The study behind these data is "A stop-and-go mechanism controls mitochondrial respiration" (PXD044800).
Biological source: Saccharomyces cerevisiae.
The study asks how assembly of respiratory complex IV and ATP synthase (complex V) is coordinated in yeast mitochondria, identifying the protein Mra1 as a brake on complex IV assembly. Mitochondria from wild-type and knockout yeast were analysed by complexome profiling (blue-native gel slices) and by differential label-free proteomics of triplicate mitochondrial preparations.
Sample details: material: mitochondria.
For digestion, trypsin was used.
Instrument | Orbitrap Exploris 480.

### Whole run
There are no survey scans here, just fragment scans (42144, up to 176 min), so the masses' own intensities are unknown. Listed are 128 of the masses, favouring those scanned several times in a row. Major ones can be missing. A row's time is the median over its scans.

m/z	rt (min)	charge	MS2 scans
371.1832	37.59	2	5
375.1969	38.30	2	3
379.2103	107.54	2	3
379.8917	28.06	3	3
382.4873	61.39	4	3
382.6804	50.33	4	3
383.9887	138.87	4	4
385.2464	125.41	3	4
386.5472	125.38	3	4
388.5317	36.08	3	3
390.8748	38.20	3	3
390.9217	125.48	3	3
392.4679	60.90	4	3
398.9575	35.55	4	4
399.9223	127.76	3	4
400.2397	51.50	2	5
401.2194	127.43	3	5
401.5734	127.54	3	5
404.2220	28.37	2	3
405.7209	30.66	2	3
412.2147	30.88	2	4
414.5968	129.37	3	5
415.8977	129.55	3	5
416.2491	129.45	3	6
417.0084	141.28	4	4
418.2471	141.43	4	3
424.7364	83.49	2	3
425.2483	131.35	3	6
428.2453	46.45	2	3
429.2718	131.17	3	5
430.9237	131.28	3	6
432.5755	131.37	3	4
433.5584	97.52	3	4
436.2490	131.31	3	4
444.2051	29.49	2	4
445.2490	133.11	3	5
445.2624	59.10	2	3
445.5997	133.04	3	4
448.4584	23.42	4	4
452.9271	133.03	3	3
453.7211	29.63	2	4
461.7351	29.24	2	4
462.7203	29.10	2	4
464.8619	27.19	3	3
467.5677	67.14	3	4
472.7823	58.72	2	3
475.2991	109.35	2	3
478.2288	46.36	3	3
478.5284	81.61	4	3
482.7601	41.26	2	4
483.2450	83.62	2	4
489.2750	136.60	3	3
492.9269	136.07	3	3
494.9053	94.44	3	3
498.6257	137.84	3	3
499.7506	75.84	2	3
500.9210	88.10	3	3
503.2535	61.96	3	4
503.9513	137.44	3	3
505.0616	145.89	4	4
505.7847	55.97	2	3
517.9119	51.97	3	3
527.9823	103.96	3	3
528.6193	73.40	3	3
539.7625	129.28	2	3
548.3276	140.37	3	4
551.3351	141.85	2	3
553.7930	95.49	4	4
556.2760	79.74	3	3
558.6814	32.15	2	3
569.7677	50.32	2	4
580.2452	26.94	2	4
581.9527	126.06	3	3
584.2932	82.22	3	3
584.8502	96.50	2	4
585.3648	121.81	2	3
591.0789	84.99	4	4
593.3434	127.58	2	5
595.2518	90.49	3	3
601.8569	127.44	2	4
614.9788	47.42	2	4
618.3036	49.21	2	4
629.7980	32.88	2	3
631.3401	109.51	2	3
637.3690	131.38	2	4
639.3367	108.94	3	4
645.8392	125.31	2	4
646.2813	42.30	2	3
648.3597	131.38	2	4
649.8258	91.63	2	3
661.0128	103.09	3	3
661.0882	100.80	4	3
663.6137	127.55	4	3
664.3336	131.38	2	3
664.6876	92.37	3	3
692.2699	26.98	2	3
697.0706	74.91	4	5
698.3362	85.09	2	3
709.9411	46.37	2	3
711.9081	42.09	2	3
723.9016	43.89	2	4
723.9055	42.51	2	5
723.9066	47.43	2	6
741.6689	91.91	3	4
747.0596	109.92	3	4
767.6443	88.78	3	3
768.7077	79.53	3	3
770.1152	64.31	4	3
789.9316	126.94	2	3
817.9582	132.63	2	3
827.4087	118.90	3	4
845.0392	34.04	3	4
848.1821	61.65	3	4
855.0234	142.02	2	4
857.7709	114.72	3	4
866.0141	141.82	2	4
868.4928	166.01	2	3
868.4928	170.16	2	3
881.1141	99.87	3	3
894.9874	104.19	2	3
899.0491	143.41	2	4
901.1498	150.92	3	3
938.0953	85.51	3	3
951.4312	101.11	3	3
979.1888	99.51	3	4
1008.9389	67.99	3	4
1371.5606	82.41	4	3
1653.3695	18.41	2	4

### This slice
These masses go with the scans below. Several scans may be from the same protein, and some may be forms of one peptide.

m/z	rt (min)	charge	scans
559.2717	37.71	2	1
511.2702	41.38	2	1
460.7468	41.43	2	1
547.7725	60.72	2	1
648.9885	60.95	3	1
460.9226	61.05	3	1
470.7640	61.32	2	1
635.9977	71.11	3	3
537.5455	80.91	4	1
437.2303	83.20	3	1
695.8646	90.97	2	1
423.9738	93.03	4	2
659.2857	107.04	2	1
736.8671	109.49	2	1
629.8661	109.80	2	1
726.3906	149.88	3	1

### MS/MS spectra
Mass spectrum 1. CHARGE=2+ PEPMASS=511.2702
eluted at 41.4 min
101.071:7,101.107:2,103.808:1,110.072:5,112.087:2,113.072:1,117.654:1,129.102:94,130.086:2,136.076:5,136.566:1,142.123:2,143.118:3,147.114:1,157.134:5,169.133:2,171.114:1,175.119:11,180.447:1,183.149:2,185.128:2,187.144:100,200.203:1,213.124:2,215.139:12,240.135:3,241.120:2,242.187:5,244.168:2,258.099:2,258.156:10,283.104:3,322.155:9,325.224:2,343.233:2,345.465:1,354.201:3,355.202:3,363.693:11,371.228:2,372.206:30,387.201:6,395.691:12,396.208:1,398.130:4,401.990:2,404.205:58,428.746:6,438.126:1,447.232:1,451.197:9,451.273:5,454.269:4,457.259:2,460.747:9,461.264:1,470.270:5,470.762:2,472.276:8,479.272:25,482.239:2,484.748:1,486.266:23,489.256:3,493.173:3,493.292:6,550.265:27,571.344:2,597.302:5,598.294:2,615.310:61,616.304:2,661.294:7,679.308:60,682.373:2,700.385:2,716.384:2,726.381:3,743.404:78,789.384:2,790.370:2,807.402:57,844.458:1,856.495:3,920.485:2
Peak labels:
175.119,y1
322.155,y2
451.197,y3
550.265,y4
679.308,y5
807.402,y6
404.205,y6^2
920.485,y7
460.747,y7^2
215.139,b2
343.233,b3
472.276,b4
571.344,b5
700.385,b6
258.156,y2-CH4SO
387.201,y3-CH4SO
486.266,y4-CH4SO
615.310,y5-CH4SO
661.294,y5-H2O
743.404,y6-CH4SO
790.370,y6-NH3
372.206,y6-CH4SO^2
395.691,y6-NH3^2
428.746,y7-CH4SO^2
325.224,b3-H2O
454.269,b4-H2O
682.373,b6-H2O
187.144,a2
479.272,precursor-CH4SO^2
242.187,internal LK
371.228,internal LKE
101.107,immonium K
112.087,immonium R-NH3
Assignment: TLKEVEM(ox)R
Certainty: 99%
Next best: nothing close
Protein: ATP synthase subunit gamma, mitochondrial (ATP3, P38077)

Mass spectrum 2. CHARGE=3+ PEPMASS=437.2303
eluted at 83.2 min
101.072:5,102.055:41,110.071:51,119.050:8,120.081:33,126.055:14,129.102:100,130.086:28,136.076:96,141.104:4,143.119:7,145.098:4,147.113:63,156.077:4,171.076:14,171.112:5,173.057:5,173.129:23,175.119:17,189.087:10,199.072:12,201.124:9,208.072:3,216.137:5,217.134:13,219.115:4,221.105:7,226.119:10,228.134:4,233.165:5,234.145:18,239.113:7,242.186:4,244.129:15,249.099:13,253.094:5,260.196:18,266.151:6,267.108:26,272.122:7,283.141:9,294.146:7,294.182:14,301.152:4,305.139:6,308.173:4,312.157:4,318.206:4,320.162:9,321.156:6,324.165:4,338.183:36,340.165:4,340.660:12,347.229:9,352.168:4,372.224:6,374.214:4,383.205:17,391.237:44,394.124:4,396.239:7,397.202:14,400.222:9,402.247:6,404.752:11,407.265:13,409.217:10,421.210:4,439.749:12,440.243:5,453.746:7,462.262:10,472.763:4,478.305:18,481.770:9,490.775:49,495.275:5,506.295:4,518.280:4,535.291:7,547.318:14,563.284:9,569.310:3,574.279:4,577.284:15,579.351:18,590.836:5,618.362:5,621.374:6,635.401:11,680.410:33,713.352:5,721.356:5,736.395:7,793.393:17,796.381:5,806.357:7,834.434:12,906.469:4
Peak labels:
147.113,y1
294.182,y2
391.237,y3
618.362,y5
244.129,b2
301.152,b3
400.222,b4
563.284,b5
806.357,b7
129.102,y1-H2O
130.086,y1-NH3
374.214,y3-NH3
226.119,b2-H2O
283.141,b3-H2O
216.137,a2
372.224,a4
535.291,a5
320.162,internal GVY
102.055,immonium E
120.081,immonium F
136.076,immonium Y
Assignment: KDGVYENIPFK
Certainty: 99%
Next best: nothing close
Protein: Cytochrome c oxidase subunit 8, mitochondrial (COX8, P04039)

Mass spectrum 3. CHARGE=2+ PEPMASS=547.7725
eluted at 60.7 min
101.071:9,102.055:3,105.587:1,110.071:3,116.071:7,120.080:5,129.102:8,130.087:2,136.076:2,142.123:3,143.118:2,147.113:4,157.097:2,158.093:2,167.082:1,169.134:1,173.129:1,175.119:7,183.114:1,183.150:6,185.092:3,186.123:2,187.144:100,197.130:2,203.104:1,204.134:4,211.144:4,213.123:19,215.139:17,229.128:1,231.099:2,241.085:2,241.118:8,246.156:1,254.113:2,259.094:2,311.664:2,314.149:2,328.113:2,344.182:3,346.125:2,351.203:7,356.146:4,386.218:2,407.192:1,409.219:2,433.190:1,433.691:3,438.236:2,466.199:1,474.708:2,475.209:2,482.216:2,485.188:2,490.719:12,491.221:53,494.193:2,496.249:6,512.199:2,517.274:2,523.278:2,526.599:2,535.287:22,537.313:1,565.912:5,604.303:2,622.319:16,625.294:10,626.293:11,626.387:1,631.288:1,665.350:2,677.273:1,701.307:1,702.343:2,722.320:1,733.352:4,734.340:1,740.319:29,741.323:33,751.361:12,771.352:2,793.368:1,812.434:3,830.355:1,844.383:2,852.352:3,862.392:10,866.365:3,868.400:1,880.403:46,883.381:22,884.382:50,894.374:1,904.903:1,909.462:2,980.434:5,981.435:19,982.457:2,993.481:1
Peak labels:
147.113,y1
204.134,y2
351.203,y3
438.236,y4
535.287,y5
622.319,y6
311.664,y6^2
751.361,y7
880.403,y8
993.481,y9
215.139,b2
344.182,b3
129.102,y1-H2O
130.087,y1-NH3
186.123,y2-H2O
517.274,y5-H2O
604.303,y6-H2O
733.352,y7-H2O
734.340,y7-NH3
862.392,y8-H2O
197.130,b2-H2O
187.144,a2
328.113,internal EQ(deam)S-H2O
346.125,internal EQ(deam)S
102.055,immonium E
120.080,immonium F
Assignment: TIEQ(deam)SPSFGK
Certainty: 99%
Next best: nothing close
Protein: ATP synthase subunit gamma, mitochondrial (ATP3, P38077)

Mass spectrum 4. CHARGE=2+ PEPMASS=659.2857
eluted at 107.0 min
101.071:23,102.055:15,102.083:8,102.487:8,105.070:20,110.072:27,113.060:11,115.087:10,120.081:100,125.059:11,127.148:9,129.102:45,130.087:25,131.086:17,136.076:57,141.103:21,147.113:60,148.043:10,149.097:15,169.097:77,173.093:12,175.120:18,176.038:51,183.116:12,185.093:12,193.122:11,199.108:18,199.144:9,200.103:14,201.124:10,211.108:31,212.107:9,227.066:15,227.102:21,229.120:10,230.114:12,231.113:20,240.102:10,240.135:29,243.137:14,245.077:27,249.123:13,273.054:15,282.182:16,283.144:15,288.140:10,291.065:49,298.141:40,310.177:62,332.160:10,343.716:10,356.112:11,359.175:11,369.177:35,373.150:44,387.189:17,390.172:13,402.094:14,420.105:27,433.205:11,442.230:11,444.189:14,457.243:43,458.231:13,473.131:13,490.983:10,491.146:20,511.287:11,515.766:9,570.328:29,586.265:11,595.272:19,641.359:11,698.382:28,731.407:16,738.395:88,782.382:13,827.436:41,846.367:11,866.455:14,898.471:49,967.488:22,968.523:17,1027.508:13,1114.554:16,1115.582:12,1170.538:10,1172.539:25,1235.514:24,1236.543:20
Peak labels:
147.113,y1
310.177,y2
457.243,y3
570.328,y4
698.382,y5
827.436,y6
898.471,y7
1027.508,y8
176.038,b1
291.065,b2
420.105,b3
491.146,b4
129.102,y1-H2O
130.087,y1-NH3
227.066,b2-CH4SO
273.054,b2-H2O
356.112,b3-CH4SO
402.094,b3-H2O
473.131,b4-H2O
148.043,a1
442.230,internal AEQL
101.071,immonium Q
102.055,immonium E
120.081,immonium F
136.076,immonium Y
Assignment: (fo)-M(ox)DEAEQLFYK
Certainty: 75%
Next best: something unlisted (confidence 25%)
Protein: ATP synthase subunit gamma, mitochondrial (ATP3, P38077), if the peptide is right

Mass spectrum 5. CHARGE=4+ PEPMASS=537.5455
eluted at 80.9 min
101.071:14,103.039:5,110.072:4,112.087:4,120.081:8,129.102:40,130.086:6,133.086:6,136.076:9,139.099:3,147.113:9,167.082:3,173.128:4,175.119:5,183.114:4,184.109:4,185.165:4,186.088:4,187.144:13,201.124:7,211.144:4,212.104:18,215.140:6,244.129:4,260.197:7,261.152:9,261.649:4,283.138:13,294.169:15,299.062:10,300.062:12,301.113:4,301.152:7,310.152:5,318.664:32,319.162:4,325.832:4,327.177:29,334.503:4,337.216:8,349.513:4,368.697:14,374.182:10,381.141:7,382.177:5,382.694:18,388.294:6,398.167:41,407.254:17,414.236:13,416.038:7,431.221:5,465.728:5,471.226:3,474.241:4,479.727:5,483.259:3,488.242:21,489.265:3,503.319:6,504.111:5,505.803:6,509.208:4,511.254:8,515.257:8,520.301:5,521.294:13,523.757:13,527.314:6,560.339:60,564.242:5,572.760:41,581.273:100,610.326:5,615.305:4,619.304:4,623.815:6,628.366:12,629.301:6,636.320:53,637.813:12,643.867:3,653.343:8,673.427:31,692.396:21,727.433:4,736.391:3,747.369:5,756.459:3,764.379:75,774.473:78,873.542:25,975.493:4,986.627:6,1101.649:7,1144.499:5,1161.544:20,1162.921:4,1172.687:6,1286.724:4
Peak labels:
147.113,y1
260.197,y2
388.294,y3
503.319,y4
560.339,y5
673.427,y6
337.216,y6^2
774.473,y7
873.542,y8
986.627,y9
1101.649,y10
1172.687,y11
1286.724,y12
643.867,y12^2
692.396,y13^2
294.169,b2
407.254,b3
521.294,b4
261.152,b4^2
636.320,b5
318.664,b5^2
764.379,b6
382.694,b6^2
431.221,b7^2
488.242,b8^2
325.832,b8^3
523.757,b9^2
349.513,b9^3
1161.544,b10
581.273,b10^2
637.813,b11^2
129.102,y1-H2O
130.086,y1-NH3
756.459,y7-H2O
619.304,b5-NH3
310.152,b5-NH3^2
374.182,b6-NH3^2
479.727,b8-NH3^2
1144.499,b10-NH3
572.760,b10-NH3^2
629.301,b11-NH3^2
736.391,a6
173.128,internal VT-CO
183.114,internal VT-H2O
184.109,internal PN-CO
186.088,internal NA
187.144,internal TI-CO
201.124,internal VT
212.104,internal PN
215.140,internal TI
244.129,internal DK
283.138,internal PNA
301.113,internal NAD
301.152,internal GDK
398.167,internal PNAD
414.236,internal IGDK
511.254,internal PNADI
101.071,immonium Q
110.072,immonium H
112.087,immonium R-NH3
Assignment: RHLNDQPNADIVTIGDKIK
Certainty: 99%
Next best: nothing close
Protein: ATP synthase subunit gamma, mitochondrial (ATP3, P38077)

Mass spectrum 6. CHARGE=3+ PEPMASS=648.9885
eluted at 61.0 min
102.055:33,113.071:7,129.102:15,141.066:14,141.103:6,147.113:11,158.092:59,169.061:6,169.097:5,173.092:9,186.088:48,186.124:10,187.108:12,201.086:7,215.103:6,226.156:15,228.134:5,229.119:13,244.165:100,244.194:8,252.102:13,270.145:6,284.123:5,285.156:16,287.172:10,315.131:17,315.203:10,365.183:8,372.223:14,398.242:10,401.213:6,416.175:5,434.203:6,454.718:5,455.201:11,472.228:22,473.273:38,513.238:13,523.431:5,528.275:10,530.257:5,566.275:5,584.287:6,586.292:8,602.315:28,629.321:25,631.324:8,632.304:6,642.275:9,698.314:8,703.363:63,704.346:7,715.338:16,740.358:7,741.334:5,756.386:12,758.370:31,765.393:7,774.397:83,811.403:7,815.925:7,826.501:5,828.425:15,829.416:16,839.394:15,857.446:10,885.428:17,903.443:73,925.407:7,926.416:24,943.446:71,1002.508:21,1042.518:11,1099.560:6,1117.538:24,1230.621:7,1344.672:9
Peak labels:
147.113,y1
244.165,y2
315.203,y3
372.223,y4
473.273,y5
602.315,y6
703.363,y7
774.397,y8
903.443,y9
1002.508,y10
1117.538,y11
1230.621,y12
1344.672,y13
765.393,y14^2
815.925,y15^2
186.088,b2
315.131,b3
416.175,b4
715.338,b6
828.425,b7
943.446,b8
472.228,b8^2
1042.518,b9
586.292,b10^2
129.102,y1-H2O
226.156,y2-H2O
228.134,y5-H2O^2
756.386,y8-H2O
885.428,y9-H2O
169.061,b2-NH3
698.314,b6-NH3
811.403,b7-NH3
926.416,b8-NH3
158.092,a2
141.103,internal AP-CO
169.097,internal AP
173.092,internal AT
187.108,internal DV-CO
201.086,internal AE
215.103,internal DV
229.119,internal LD
287.172,internal TK(cam)
401.213,internal TK(cam)N
528.275,internal K(cam)NLD
530.257,internal ETK(cam)N
102.055,immonium E
Assignment: NAETK(cam)NLDVEATETGAPK
Certainty: 90%
Next best: nothing close
Protein: ATP synthase subunit gamma, mitochondrial (ATP3, P38077)

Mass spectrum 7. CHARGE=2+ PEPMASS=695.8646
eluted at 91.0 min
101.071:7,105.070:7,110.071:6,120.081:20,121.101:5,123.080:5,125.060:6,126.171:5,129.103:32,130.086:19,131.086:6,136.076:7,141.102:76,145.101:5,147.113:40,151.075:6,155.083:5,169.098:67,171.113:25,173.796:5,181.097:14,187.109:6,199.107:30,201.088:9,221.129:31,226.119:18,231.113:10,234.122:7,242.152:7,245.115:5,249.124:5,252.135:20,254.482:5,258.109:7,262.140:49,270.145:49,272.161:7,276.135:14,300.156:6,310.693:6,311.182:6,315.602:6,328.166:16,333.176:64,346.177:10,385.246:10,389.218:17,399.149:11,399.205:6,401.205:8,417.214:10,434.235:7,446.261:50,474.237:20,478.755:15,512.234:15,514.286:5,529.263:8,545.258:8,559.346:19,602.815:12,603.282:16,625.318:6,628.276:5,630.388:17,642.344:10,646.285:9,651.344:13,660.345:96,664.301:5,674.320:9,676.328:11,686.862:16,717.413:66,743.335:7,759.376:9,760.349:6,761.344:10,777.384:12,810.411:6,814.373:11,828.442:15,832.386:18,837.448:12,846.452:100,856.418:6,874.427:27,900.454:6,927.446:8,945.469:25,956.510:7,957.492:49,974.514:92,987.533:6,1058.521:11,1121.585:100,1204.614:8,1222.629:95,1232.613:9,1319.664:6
Peak labels:
147.113,y1
262.140,y2
333.176,y3
446.261,y4
559.346,y5
630.388,y6
717.413,y7
846.452,y8
974.514,y9
1121.585,y10
1222.629,y11
660.345,y12^2
169.098,b2
270.145,b3
417.214,b4
674.320,b6
761.344,b7
832.386,b8
945.469,b9
129.103,y1-H2O
130.086,y1-NH3
245.115,y2-NH3
828.442,y8-H2O
956.510,y9-H2O
957.492,y9-NH3
478.755,y9-H2O^2
1204.614,y11-H2O
602.815,y11-H2O^2
651.344,y12-H2O^2
252.135,b3-H2O
399.205,b4-H2O
743.335,b7-H2O
814.373,b8-H2O
927.446,b9-H2O
141.102,a2
242.152,a3
389.218,a4
686.862,precursor-H2O^2
171.113,internal PT-CO
181.097,internal PT-H2O
199.107,internal PT
221.129,internal TF-CO
231.113,internal TF-H2O
249.124,internal TF
258.109,internal QE
272.161,internal SAL
276.135,internal FQ
300.156,internal IAD
328.166,internal PTF-H2O
346.177,internal PTF
385.246,internal SALI
401.205,internal ESAL
474.237,internal PTFQ
101.071,immonium Q
120.081,immonium F
Assignment: APTFQESALIADK
Certainty: 99%
Next best: nothing close
Protein: ATP synthase subunit gamma, mitochondrial (ATP3, P38077)

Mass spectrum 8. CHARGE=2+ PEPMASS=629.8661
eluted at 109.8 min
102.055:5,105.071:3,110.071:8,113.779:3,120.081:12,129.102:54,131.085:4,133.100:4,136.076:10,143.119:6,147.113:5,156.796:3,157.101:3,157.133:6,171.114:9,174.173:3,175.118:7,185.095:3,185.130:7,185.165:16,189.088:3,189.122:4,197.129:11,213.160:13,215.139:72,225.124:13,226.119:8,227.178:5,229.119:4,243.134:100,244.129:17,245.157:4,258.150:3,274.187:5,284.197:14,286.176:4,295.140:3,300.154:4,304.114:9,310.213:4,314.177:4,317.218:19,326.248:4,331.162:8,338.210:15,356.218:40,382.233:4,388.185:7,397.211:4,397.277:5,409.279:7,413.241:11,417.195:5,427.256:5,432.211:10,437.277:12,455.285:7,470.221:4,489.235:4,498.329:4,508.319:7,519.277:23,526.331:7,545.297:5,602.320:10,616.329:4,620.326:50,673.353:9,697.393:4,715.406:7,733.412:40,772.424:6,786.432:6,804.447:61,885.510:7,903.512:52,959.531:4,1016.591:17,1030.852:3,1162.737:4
Peak labels:
189.122,y2
317.218,y3
519.277,y5
620.326,y6
733.412,y7
804.447,y8
903.512,y9
1016.591,y10
243.134,b2
356.218,b3
455.285,b4
171.114,y2-H2O
602.320,y6-H2O
715.406,y7-H2O
786.432,y8-H2O
885.510,y9-H2O
225.124,b2-H2O
338.210,b3-H2O
437.277,b4-H2O
508.319,b5-H2O
102.055,a1
215.139,a2
157.133,internal AI-CO
185.130,internal AI
185.165,internal IV-CO
189.088,internal TS
213.160,internal IV
227.178,internal LI
244.129,internal DK
284.197,internal IVA
286.176,internal AIT
304.114,internal TSD
331.162,internal SDK
388.185,internal SDKG
417.195,internal ITSD
432.211,internal TSDK
Assignment: ELIVAITSDKGL
Certainty: 99%
Next best: nothing close
Protein: ATP synthase subunit gamma, mitochondrial (ATP3, P38077)

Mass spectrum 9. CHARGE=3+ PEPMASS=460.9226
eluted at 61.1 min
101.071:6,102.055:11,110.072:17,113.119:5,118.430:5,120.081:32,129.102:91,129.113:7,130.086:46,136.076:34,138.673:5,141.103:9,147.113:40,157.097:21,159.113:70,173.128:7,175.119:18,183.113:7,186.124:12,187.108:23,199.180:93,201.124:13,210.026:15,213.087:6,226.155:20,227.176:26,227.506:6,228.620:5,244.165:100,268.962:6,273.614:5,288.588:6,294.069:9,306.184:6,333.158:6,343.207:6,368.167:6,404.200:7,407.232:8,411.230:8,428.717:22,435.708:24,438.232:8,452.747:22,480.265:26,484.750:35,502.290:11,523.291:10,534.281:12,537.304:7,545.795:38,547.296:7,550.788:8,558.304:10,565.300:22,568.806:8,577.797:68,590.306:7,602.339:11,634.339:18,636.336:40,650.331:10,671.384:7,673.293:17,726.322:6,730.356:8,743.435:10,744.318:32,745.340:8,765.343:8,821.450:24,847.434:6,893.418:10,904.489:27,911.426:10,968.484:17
Peak labels:
147.113,y1
244.165,y2
407.232,y3
565.300,y5
636.336,y6
821.450,y7
411.230,y7^2
968.484,y8
484.750,y8^2
534.281,y9^2
577.797,y10^2
634.339,y11^2
227.176,b2
129.102,y1-H2O
130.086,y1-NH3
226.155,y2-H2O
904.489,y8-CH4SO
452.747,y8-CH4SO^2
545.795,y10-CH4SO^2
602.339,y11-CH4SO^2
199.180,a2
159.113,internal SV-CO
173.128,internal LS-CO
183.113,internal LS-H2O
187.108,internal SV
201.124,internal LS
333.158,internal M(ox)K(cam)
136.076,immonium Y
Assignment: LLSVM(ox)K(cam)AGTYPK
Certainty: 90%
Next best: nothing close
Protein: ATP synthase subunit gamma, mitochondrial (ATP3, P38077)

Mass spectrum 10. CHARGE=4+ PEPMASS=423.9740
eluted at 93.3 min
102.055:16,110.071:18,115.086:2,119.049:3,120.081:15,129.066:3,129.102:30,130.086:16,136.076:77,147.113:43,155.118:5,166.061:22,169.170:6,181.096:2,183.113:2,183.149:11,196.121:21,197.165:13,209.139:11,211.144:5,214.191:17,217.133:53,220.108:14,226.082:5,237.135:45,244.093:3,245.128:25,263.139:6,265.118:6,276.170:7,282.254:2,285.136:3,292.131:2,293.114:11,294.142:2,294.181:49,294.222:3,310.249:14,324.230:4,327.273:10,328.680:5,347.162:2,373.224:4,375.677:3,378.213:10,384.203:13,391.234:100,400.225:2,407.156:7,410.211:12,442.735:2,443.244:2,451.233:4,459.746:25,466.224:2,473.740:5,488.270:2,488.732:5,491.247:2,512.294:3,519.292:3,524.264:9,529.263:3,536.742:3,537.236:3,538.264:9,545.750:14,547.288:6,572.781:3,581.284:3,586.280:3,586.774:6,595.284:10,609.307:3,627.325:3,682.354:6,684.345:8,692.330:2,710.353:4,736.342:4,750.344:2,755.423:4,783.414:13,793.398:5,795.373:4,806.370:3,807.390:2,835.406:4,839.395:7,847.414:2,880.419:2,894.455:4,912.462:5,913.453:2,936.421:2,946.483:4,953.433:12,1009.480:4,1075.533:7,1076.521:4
Relative to scan 2, the neutral mass is about 383.20 Da heavier. Shared peaks include that scan's y1, y2 and y3. Moved by the same mass: that scan's b2 to 627.325 (b5 here), b3 to 684.345 (b6 here), b4 to 783.414 (b7 here), b5 to 946.483 (b8 here).
Peak labels:
147.113,y1
294.181,y2
391.234,y3
196.121,y3^2
237.135,b2
384.203,b3
512.294,b4
627.325,b5
684.345,b6
783.414,b7
946.483,b8
473.740,b8^2
538.264,b9^2
595.284,b10^2
129.102,y1-H2O
130.086,y1-NH3
276.170,y2-H2O
373.224,y3-H2O
529.263,b9-H2O^2
586.280,b10-H2O^2
586.774,b10-NH3^2
209.139,a2
755.423,a7
183.149,internal IP-CO
211.144,internal IP
217.133,internal PF-CO
226.082,internal EN-H2O
244.093,internal EN
245.128,internal PF
263.139,internal VY
265.118,internal YE-CO
285.136,internal HF
293.114,internal YE
407.156,internal YEN
102.055,immonium E
110.071,immonium H
120.081,immonium F
136.076,immonium Y
Assignment: VHFKDGVYENIPFK
Certainty: 99%
Next best: nothing close
Protein: Cytochrome c oxidase subunit 8, mitochondrial (COX8, P04039)

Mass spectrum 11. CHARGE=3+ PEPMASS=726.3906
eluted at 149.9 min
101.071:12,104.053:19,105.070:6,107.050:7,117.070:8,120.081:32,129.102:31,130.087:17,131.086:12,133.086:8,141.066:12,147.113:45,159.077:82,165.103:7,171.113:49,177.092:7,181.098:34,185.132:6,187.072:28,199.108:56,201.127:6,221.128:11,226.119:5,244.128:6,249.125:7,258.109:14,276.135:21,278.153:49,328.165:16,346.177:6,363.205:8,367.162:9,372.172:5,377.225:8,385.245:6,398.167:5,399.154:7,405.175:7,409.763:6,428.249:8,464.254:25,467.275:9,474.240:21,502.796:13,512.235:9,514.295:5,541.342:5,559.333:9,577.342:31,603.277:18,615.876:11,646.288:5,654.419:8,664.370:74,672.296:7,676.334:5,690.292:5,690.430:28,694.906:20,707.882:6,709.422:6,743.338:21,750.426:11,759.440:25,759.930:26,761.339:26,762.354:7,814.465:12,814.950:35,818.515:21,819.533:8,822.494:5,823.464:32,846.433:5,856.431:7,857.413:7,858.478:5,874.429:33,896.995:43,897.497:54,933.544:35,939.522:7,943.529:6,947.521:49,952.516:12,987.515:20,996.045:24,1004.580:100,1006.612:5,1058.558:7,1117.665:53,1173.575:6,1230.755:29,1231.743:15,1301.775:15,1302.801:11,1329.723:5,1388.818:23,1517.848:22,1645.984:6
Peak labels:
147.113,y1
278.153,y2
377.225,y3
464.254,y4
577.342,y5
690.430,y6
818.515,y7
409.763,y7^2
933.544,y8
467.275,y8^2
1004.580,y9
502.796,y9^2
1117.665,y10
559.333,y10^2
1230.755,y11
615.876,y11^2
1301.775,y12
1388.818,y13
694.906,y13^2
1517.848,y14
759.440,y14^2
823.464,y15^2
896.995,y16^2
947.521,y17^2
996.045,y18^2
664.370,y18^3
187.072,b2
1173.575,b11
129.102,y1-H2O
130.087,y1-NH3
750.426,y14-H2O^2
814.465,y15-H2O^2
814.950,y15-NH3^2
367.162,b4-H2O
159.077,a2
171.113,internal PT-CO
181.098,internal PT-H2O
199.108,internal PT
221.128,internal TF-CO
244.128,internal DK
249.125,internal TF
258.109,internal QE
276.135,internal FQ
328.165,internal PTF-H2O
346.177,internal PTF
385.245,internal SALI
405.175,internal FQE
428.249,internal IADK
603.277,internal PTFQE
101.071,immonium Q
104.053,immonium M
120.081,immonium F
897.497,y16^2 13C
Assignment: DAPTFQESALIADKLLSVMK
Certainty: 99%
Next best: nothing close
Protein: ATP synthase subunit gamma, mitochondrial (ATP3, P38077)

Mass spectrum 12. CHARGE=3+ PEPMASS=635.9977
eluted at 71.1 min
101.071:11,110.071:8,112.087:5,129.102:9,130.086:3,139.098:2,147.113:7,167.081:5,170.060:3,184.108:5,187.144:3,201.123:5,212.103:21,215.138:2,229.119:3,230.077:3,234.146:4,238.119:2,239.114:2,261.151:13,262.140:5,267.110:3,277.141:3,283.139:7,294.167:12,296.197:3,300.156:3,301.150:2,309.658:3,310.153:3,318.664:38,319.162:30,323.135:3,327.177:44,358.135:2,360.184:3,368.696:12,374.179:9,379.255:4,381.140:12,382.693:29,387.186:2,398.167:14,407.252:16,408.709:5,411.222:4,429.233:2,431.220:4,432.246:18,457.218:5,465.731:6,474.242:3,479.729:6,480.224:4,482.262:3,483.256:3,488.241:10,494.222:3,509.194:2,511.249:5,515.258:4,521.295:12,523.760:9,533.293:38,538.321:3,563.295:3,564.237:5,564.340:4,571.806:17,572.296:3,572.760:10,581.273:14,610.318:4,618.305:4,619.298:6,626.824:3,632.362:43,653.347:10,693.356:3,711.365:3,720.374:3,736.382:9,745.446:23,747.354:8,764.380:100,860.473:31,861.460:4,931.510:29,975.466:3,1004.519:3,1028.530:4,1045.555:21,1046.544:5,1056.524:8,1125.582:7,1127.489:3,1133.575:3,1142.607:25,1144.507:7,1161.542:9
Relative to scan 5, this peptide measures about 241.18 Da lighter. Recurring here: that scan's b6, b6^2, b7^2, b8^2, b9^2, b10, b10^2 and y1. Moved by the same mass: scan 5's y4 to 262.140 (y2 here), y5 to 319.162 (y3 here), y6 to 432.246 (y4 here), y7 to 533.293 (y5 here), y8 to 632.362 (y6 here).
Peak labels:
147.113,y1
262.140,y2
319.162,y3
432.246,y4
533.293,y5
632.362,y6
745.446,y7
860.473,y8
931.510,y9
1045.555,y10
1142.607,y11
571.806,y11^2
693.356,y13^2
294.167,b2
407.252,b3
521.295,b4
261.151,b4^2
318.664,b5^2
764.380,b6
382.693,b6^2
431.220,b7^2
488.241,b8^2
523.760,b9^2
1161.542,b10
581.273,b10^2
129.102,y1-H2O
130.086,y1-NH3
301.150,y3-H2O
1028.530,y10-NH3
1125.582,y11-NH3
563.295,y11-NH3^2
626.824,y12-H2O^2
277.141,b2-NH3
618.305,b5-H2O
619.298,b5-NH3
309.658,b5-H2O^2
310.153,b5-NH3^2
747.354,b6-NH3
374.179,b6-NH3^2
479.729,b8-NH3^2
1144.507,b10-NH3
572.760,b10-NH3^2
379.255,a3
736.382,a6
184.108,internal PN-CO
187.144,internal TI-CO
201.123,internal VT
212.103,internal PN
215.138,internal TI
229.119,internal DI
230.077,internal ND
283.139,internal PNA
300.156,internal ADI
358.135,internal NDQ
387.186,internal TIGD
398.167,internal PNAD
429.233,internal DIVT
480.224,internal HLND
511.249,internal PNADI
610.318,internal PNADIV
101.071,immonium Q
110.071,immonium H
112.087,immonium R-NH3
Assignment: RHLNDQPNADIVTIGDK
Certainty: 99%
Next best: nothing close
Protein: ATP synthase subunit gamma, mitochondrial (ATP3, P38077)

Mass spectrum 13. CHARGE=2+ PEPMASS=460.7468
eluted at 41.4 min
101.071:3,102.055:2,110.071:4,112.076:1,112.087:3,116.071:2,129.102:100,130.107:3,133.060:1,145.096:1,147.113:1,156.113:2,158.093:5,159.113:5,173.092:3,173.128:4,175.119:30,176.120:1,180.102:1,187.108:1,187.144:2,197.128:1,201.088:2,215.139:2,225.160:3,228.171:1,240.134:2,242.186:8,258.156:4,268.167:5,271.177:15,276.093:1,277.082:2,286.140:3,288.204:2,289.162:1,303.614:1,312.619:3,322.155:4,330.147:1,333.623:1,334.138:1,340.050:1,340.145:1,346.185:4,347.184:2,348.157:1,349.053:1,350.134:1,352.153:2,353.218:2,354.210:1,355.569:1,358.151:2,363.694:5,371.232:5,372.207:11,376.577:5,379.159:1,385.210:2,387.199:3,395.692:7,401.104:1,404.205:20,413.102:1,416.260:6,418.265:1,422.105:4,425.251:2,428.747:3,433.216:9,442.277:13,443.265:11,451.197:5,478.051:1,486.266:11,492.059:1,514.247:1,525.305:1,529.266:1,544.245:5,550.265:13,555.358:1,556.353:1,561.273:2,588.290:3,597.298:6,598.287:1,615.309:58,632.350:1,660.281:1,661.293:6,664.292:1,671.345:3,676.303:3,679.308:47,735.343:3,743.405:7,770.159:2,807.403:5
Against scan 1, this peptide measures about 101.05 Da lighter. Recurring here: that scan's y1, y2, y3, y4, y5, y6 and y6^2. Moved by the same mass: that scan's b3 to 242.186 (b2 here), b4 to 371.232 (b3 here).
Peak labels:
175.119,y1
322.155,y2
451.197,y3
550.265,y4
679.308,y5
807.403,y6
404.205,y6^2
242.186,b2
371.232,b3
158.093,y1-NH3
258.156,y2-CH4SO
387.199,y3-CH4SO
486.266,y4-CH4SO
615.309,y5-CH4SO
661.293,y5-H2O
743.405,y6-CH4SO
372.207,y6-CH4SO^2
395.692,y6-NH3^2
225.160,b2-NH3
353.218,b3-H2O
428.747,precursor-CH4SO^2
102.055,immonium E
112.087,immonium R-NH3
Assignment: LKEVEM(ox)R
Certainty: 99%
Next best: nothing close
Protein: ATP synthase subunit gamma, mitochondrial (ATP3, P38077)

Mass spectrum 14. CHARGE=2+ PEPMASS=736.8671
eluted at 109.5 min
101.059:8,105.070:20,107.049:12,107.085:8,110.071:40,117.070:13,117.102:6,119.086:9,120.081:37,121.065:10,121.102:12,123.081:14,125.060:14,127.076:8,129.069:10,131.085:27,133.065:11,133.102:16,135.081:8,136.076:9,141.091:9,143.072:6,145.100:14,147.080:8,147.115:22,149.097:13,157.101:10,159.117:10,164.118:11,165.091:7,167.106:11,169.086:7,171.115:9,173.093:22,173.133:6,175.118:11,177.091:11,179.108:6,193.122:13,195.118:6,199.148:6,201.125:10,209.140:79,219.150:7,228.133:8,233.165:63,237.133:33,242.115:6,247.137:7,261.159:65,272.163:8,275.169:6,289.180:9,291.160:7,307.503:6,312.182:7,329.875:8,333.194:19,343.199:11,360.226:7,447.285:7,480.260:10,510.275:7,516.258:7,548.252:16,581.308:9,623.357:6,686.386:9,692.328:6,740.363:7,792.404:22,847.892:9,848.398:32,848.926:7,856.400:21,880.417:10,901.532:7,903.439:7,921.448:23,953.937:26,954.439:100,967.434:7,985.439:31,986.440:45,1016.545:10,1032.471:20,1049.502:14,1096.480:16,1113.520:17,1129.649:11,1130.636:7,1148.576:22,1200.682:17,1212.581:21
Peak labels:
147.115,y1
333.194,y2
480.260,y3
581.308,y4
856.400,y7
985.439,y8
1113.520,y9
1212.581,y10
261.159,b2
360.226,b3
792.404,y7-CH4SO
921.448,y8-CH4SO
967.434,y8-H2O
1049.502,y9-CH4SO
1096.480,y9-NH3
548.252,y9-H2O^2
1148.576,y10-CH4SO
233.165,a2
120.081,immonium F
Assignment: IFVQEGM(ox)ATFWK
Certainty: 99%
Next best: nothing close
Protein: Uncharacterized mitochondrial carrier YFR045W (YFR045W, P43617) (or a close relative)

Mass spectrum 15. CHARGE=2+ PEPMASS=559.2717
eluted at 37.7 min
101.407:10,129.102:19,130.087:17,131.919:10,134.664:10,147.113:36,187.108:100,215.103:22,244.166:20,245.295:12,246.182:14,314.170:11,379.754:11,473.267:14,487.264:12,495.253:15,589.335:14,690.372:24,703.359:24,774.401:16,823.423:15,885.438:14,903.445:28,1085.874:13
Compared with scan 6, this peptide measures about 827.41 Da lighter. The peaks in common include that scan's y1, y2, y5, y7, y8 and y9. Moved by the same mass: scan 6's b9 to 215.103 (b2 here).
Peak labels:
147.113,y1
244.166,y2
473.267,y5
703.359,y7
774.401,y8
903.445,y9
215.103,b2
129.102,y1-H2O
130.087,y1-NH3
885.438,y9-H2O
187.108,a2
Assignment: DVEATETGAPK
Certainty: 99%
Next best: nothing close
Protein: ATP synthase subunit gamma, mitochondrial (ATP3, P38077)

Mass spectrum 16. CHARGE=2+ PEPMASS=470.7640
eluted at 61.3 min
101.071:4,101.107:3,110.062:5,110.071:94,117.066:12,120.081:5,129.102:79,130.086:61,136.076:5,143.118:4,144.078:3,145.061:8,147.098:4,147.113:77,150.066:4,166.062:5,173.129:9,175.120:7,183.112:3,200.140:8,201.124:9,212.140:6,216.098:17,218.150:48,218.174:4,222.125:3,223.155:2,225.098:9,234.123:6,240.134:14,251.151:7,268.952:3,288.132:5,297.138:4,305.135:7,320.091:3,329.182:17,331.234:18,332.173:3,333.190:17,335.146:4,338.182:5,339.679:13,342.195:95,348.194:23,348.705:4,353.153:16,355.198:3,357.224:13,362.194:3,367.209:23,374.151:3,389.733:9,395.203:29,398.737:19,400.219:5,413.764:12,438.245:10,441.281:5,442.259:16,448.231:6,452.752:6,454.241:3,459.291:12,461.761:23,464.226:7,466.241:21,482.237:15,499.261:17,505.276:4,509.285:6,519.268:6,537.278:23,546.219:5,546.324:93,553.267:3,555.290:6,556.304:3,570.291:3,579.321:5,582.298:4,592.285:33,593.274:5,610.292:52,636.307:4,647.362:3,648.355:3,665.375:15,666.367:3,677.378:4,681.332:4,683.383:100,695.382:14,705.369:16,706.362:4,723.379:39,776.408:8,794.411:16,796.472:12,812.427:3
Peak labels:
147.113,y1
218.150,y2
331.234,y3
459.291,y4
546.324,y5
683.383,y6
342.195,y6^2
796.472,y7
398.737,y7^2
145.061,b2
395.203,b4
482.237,b5
610.292,b6
723.379,b7
362.194,b7^2
794.411,b8
129.102,y1-H2O
130.086,y1-NH3
200.140,y2-H2O
201.124,y2-NH3
441.281,y4-H2O
665.375,y6-H2O
333.190,y6-H2O^2
389.733,y7-H2O^2
240.134,b3-H2O
464.226,b5-H2O
592.285,b6-H2O
297.138,b6-NH3^2
705.369,b7-H2O
776.408,b8-H2O
117.066,a2
367.209,a4
454.241,a5
582.298,a6
695.382,a7
461.761,precursor-H2O^2
216.098,internal SQ
223.155,internal IH-CO
225.098,internal HS
251.151,internal IH
329.182,internal SQL
338.182,internal SIH
400.219,internal SQLA
466.241,internal IHSQ
101.071,immonium Q
101.107,immonium K
110.071,immonium H
Assignment: GSIHSQLAK
Certainty: 99%
Next best: nothing close
Protein: ATP synthase subunit gamma, mitochondrial (ATP3, P38077)

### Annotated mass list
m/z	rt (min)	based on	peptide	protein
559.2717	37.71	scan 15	DVEATETGAPK	ATP3
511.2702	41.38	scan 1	TLKEVEM(ox)R	ATP3
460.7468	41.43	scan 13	LKEVEM(ox)R	ATP3
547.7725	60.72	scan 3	TIEQ(deam)SPSFGK	ATP3
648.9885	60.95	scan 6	NAETK(cam)NLDVEATETGAPK	ATP3
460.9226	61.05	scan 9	LLSVM(ox)K(cam)AGTYPK	ATP3
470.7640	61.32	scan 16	GSIHSQLAK	ATP3
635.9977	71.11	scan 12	RHLNDQPNADIVTIGDK	ATP3
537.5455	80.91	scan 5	RHLNDQPNADIVTIGDKIK	ATP3
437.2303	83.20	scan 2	KDGVYENIPFK	COX8
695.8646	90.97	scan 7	APTFQESALIADK	ATP3
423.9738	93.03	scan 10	VHFKDGVYENIPFK	COX8
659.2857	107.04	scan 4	(fo)-M(ox)DEAEQLFYK (uncertain)	ATP3, if the peptide is right
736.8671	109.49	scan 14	IFVQEGM(ox)ATFWK	YFR045W (or a close relative)
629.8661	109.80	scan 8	ELIVAITSDKGL	ATP3
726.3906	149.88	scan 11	DAPTFQESALIADKLLSVMK	ATP3

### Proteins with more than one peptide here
- Scans 1, 3, 5, 6, 7, 8, 9, 11, 12, 13, 15 and 16: 12 peptides of ATP synthase subunit gamma, mitochondrial (ATP3, P38077). These scans cover residues 35-42, 87-116, 118-126, 130-148, 169-194 and 220-229 of its 311 residues. Scan 4 may belong here too.
- Scans 2 and 10: 2 peptides of Cytochrome c oxidase subunit 8, mitochondrial (COX8, P04039). These scans cover residues 28-41 of its 78 residues.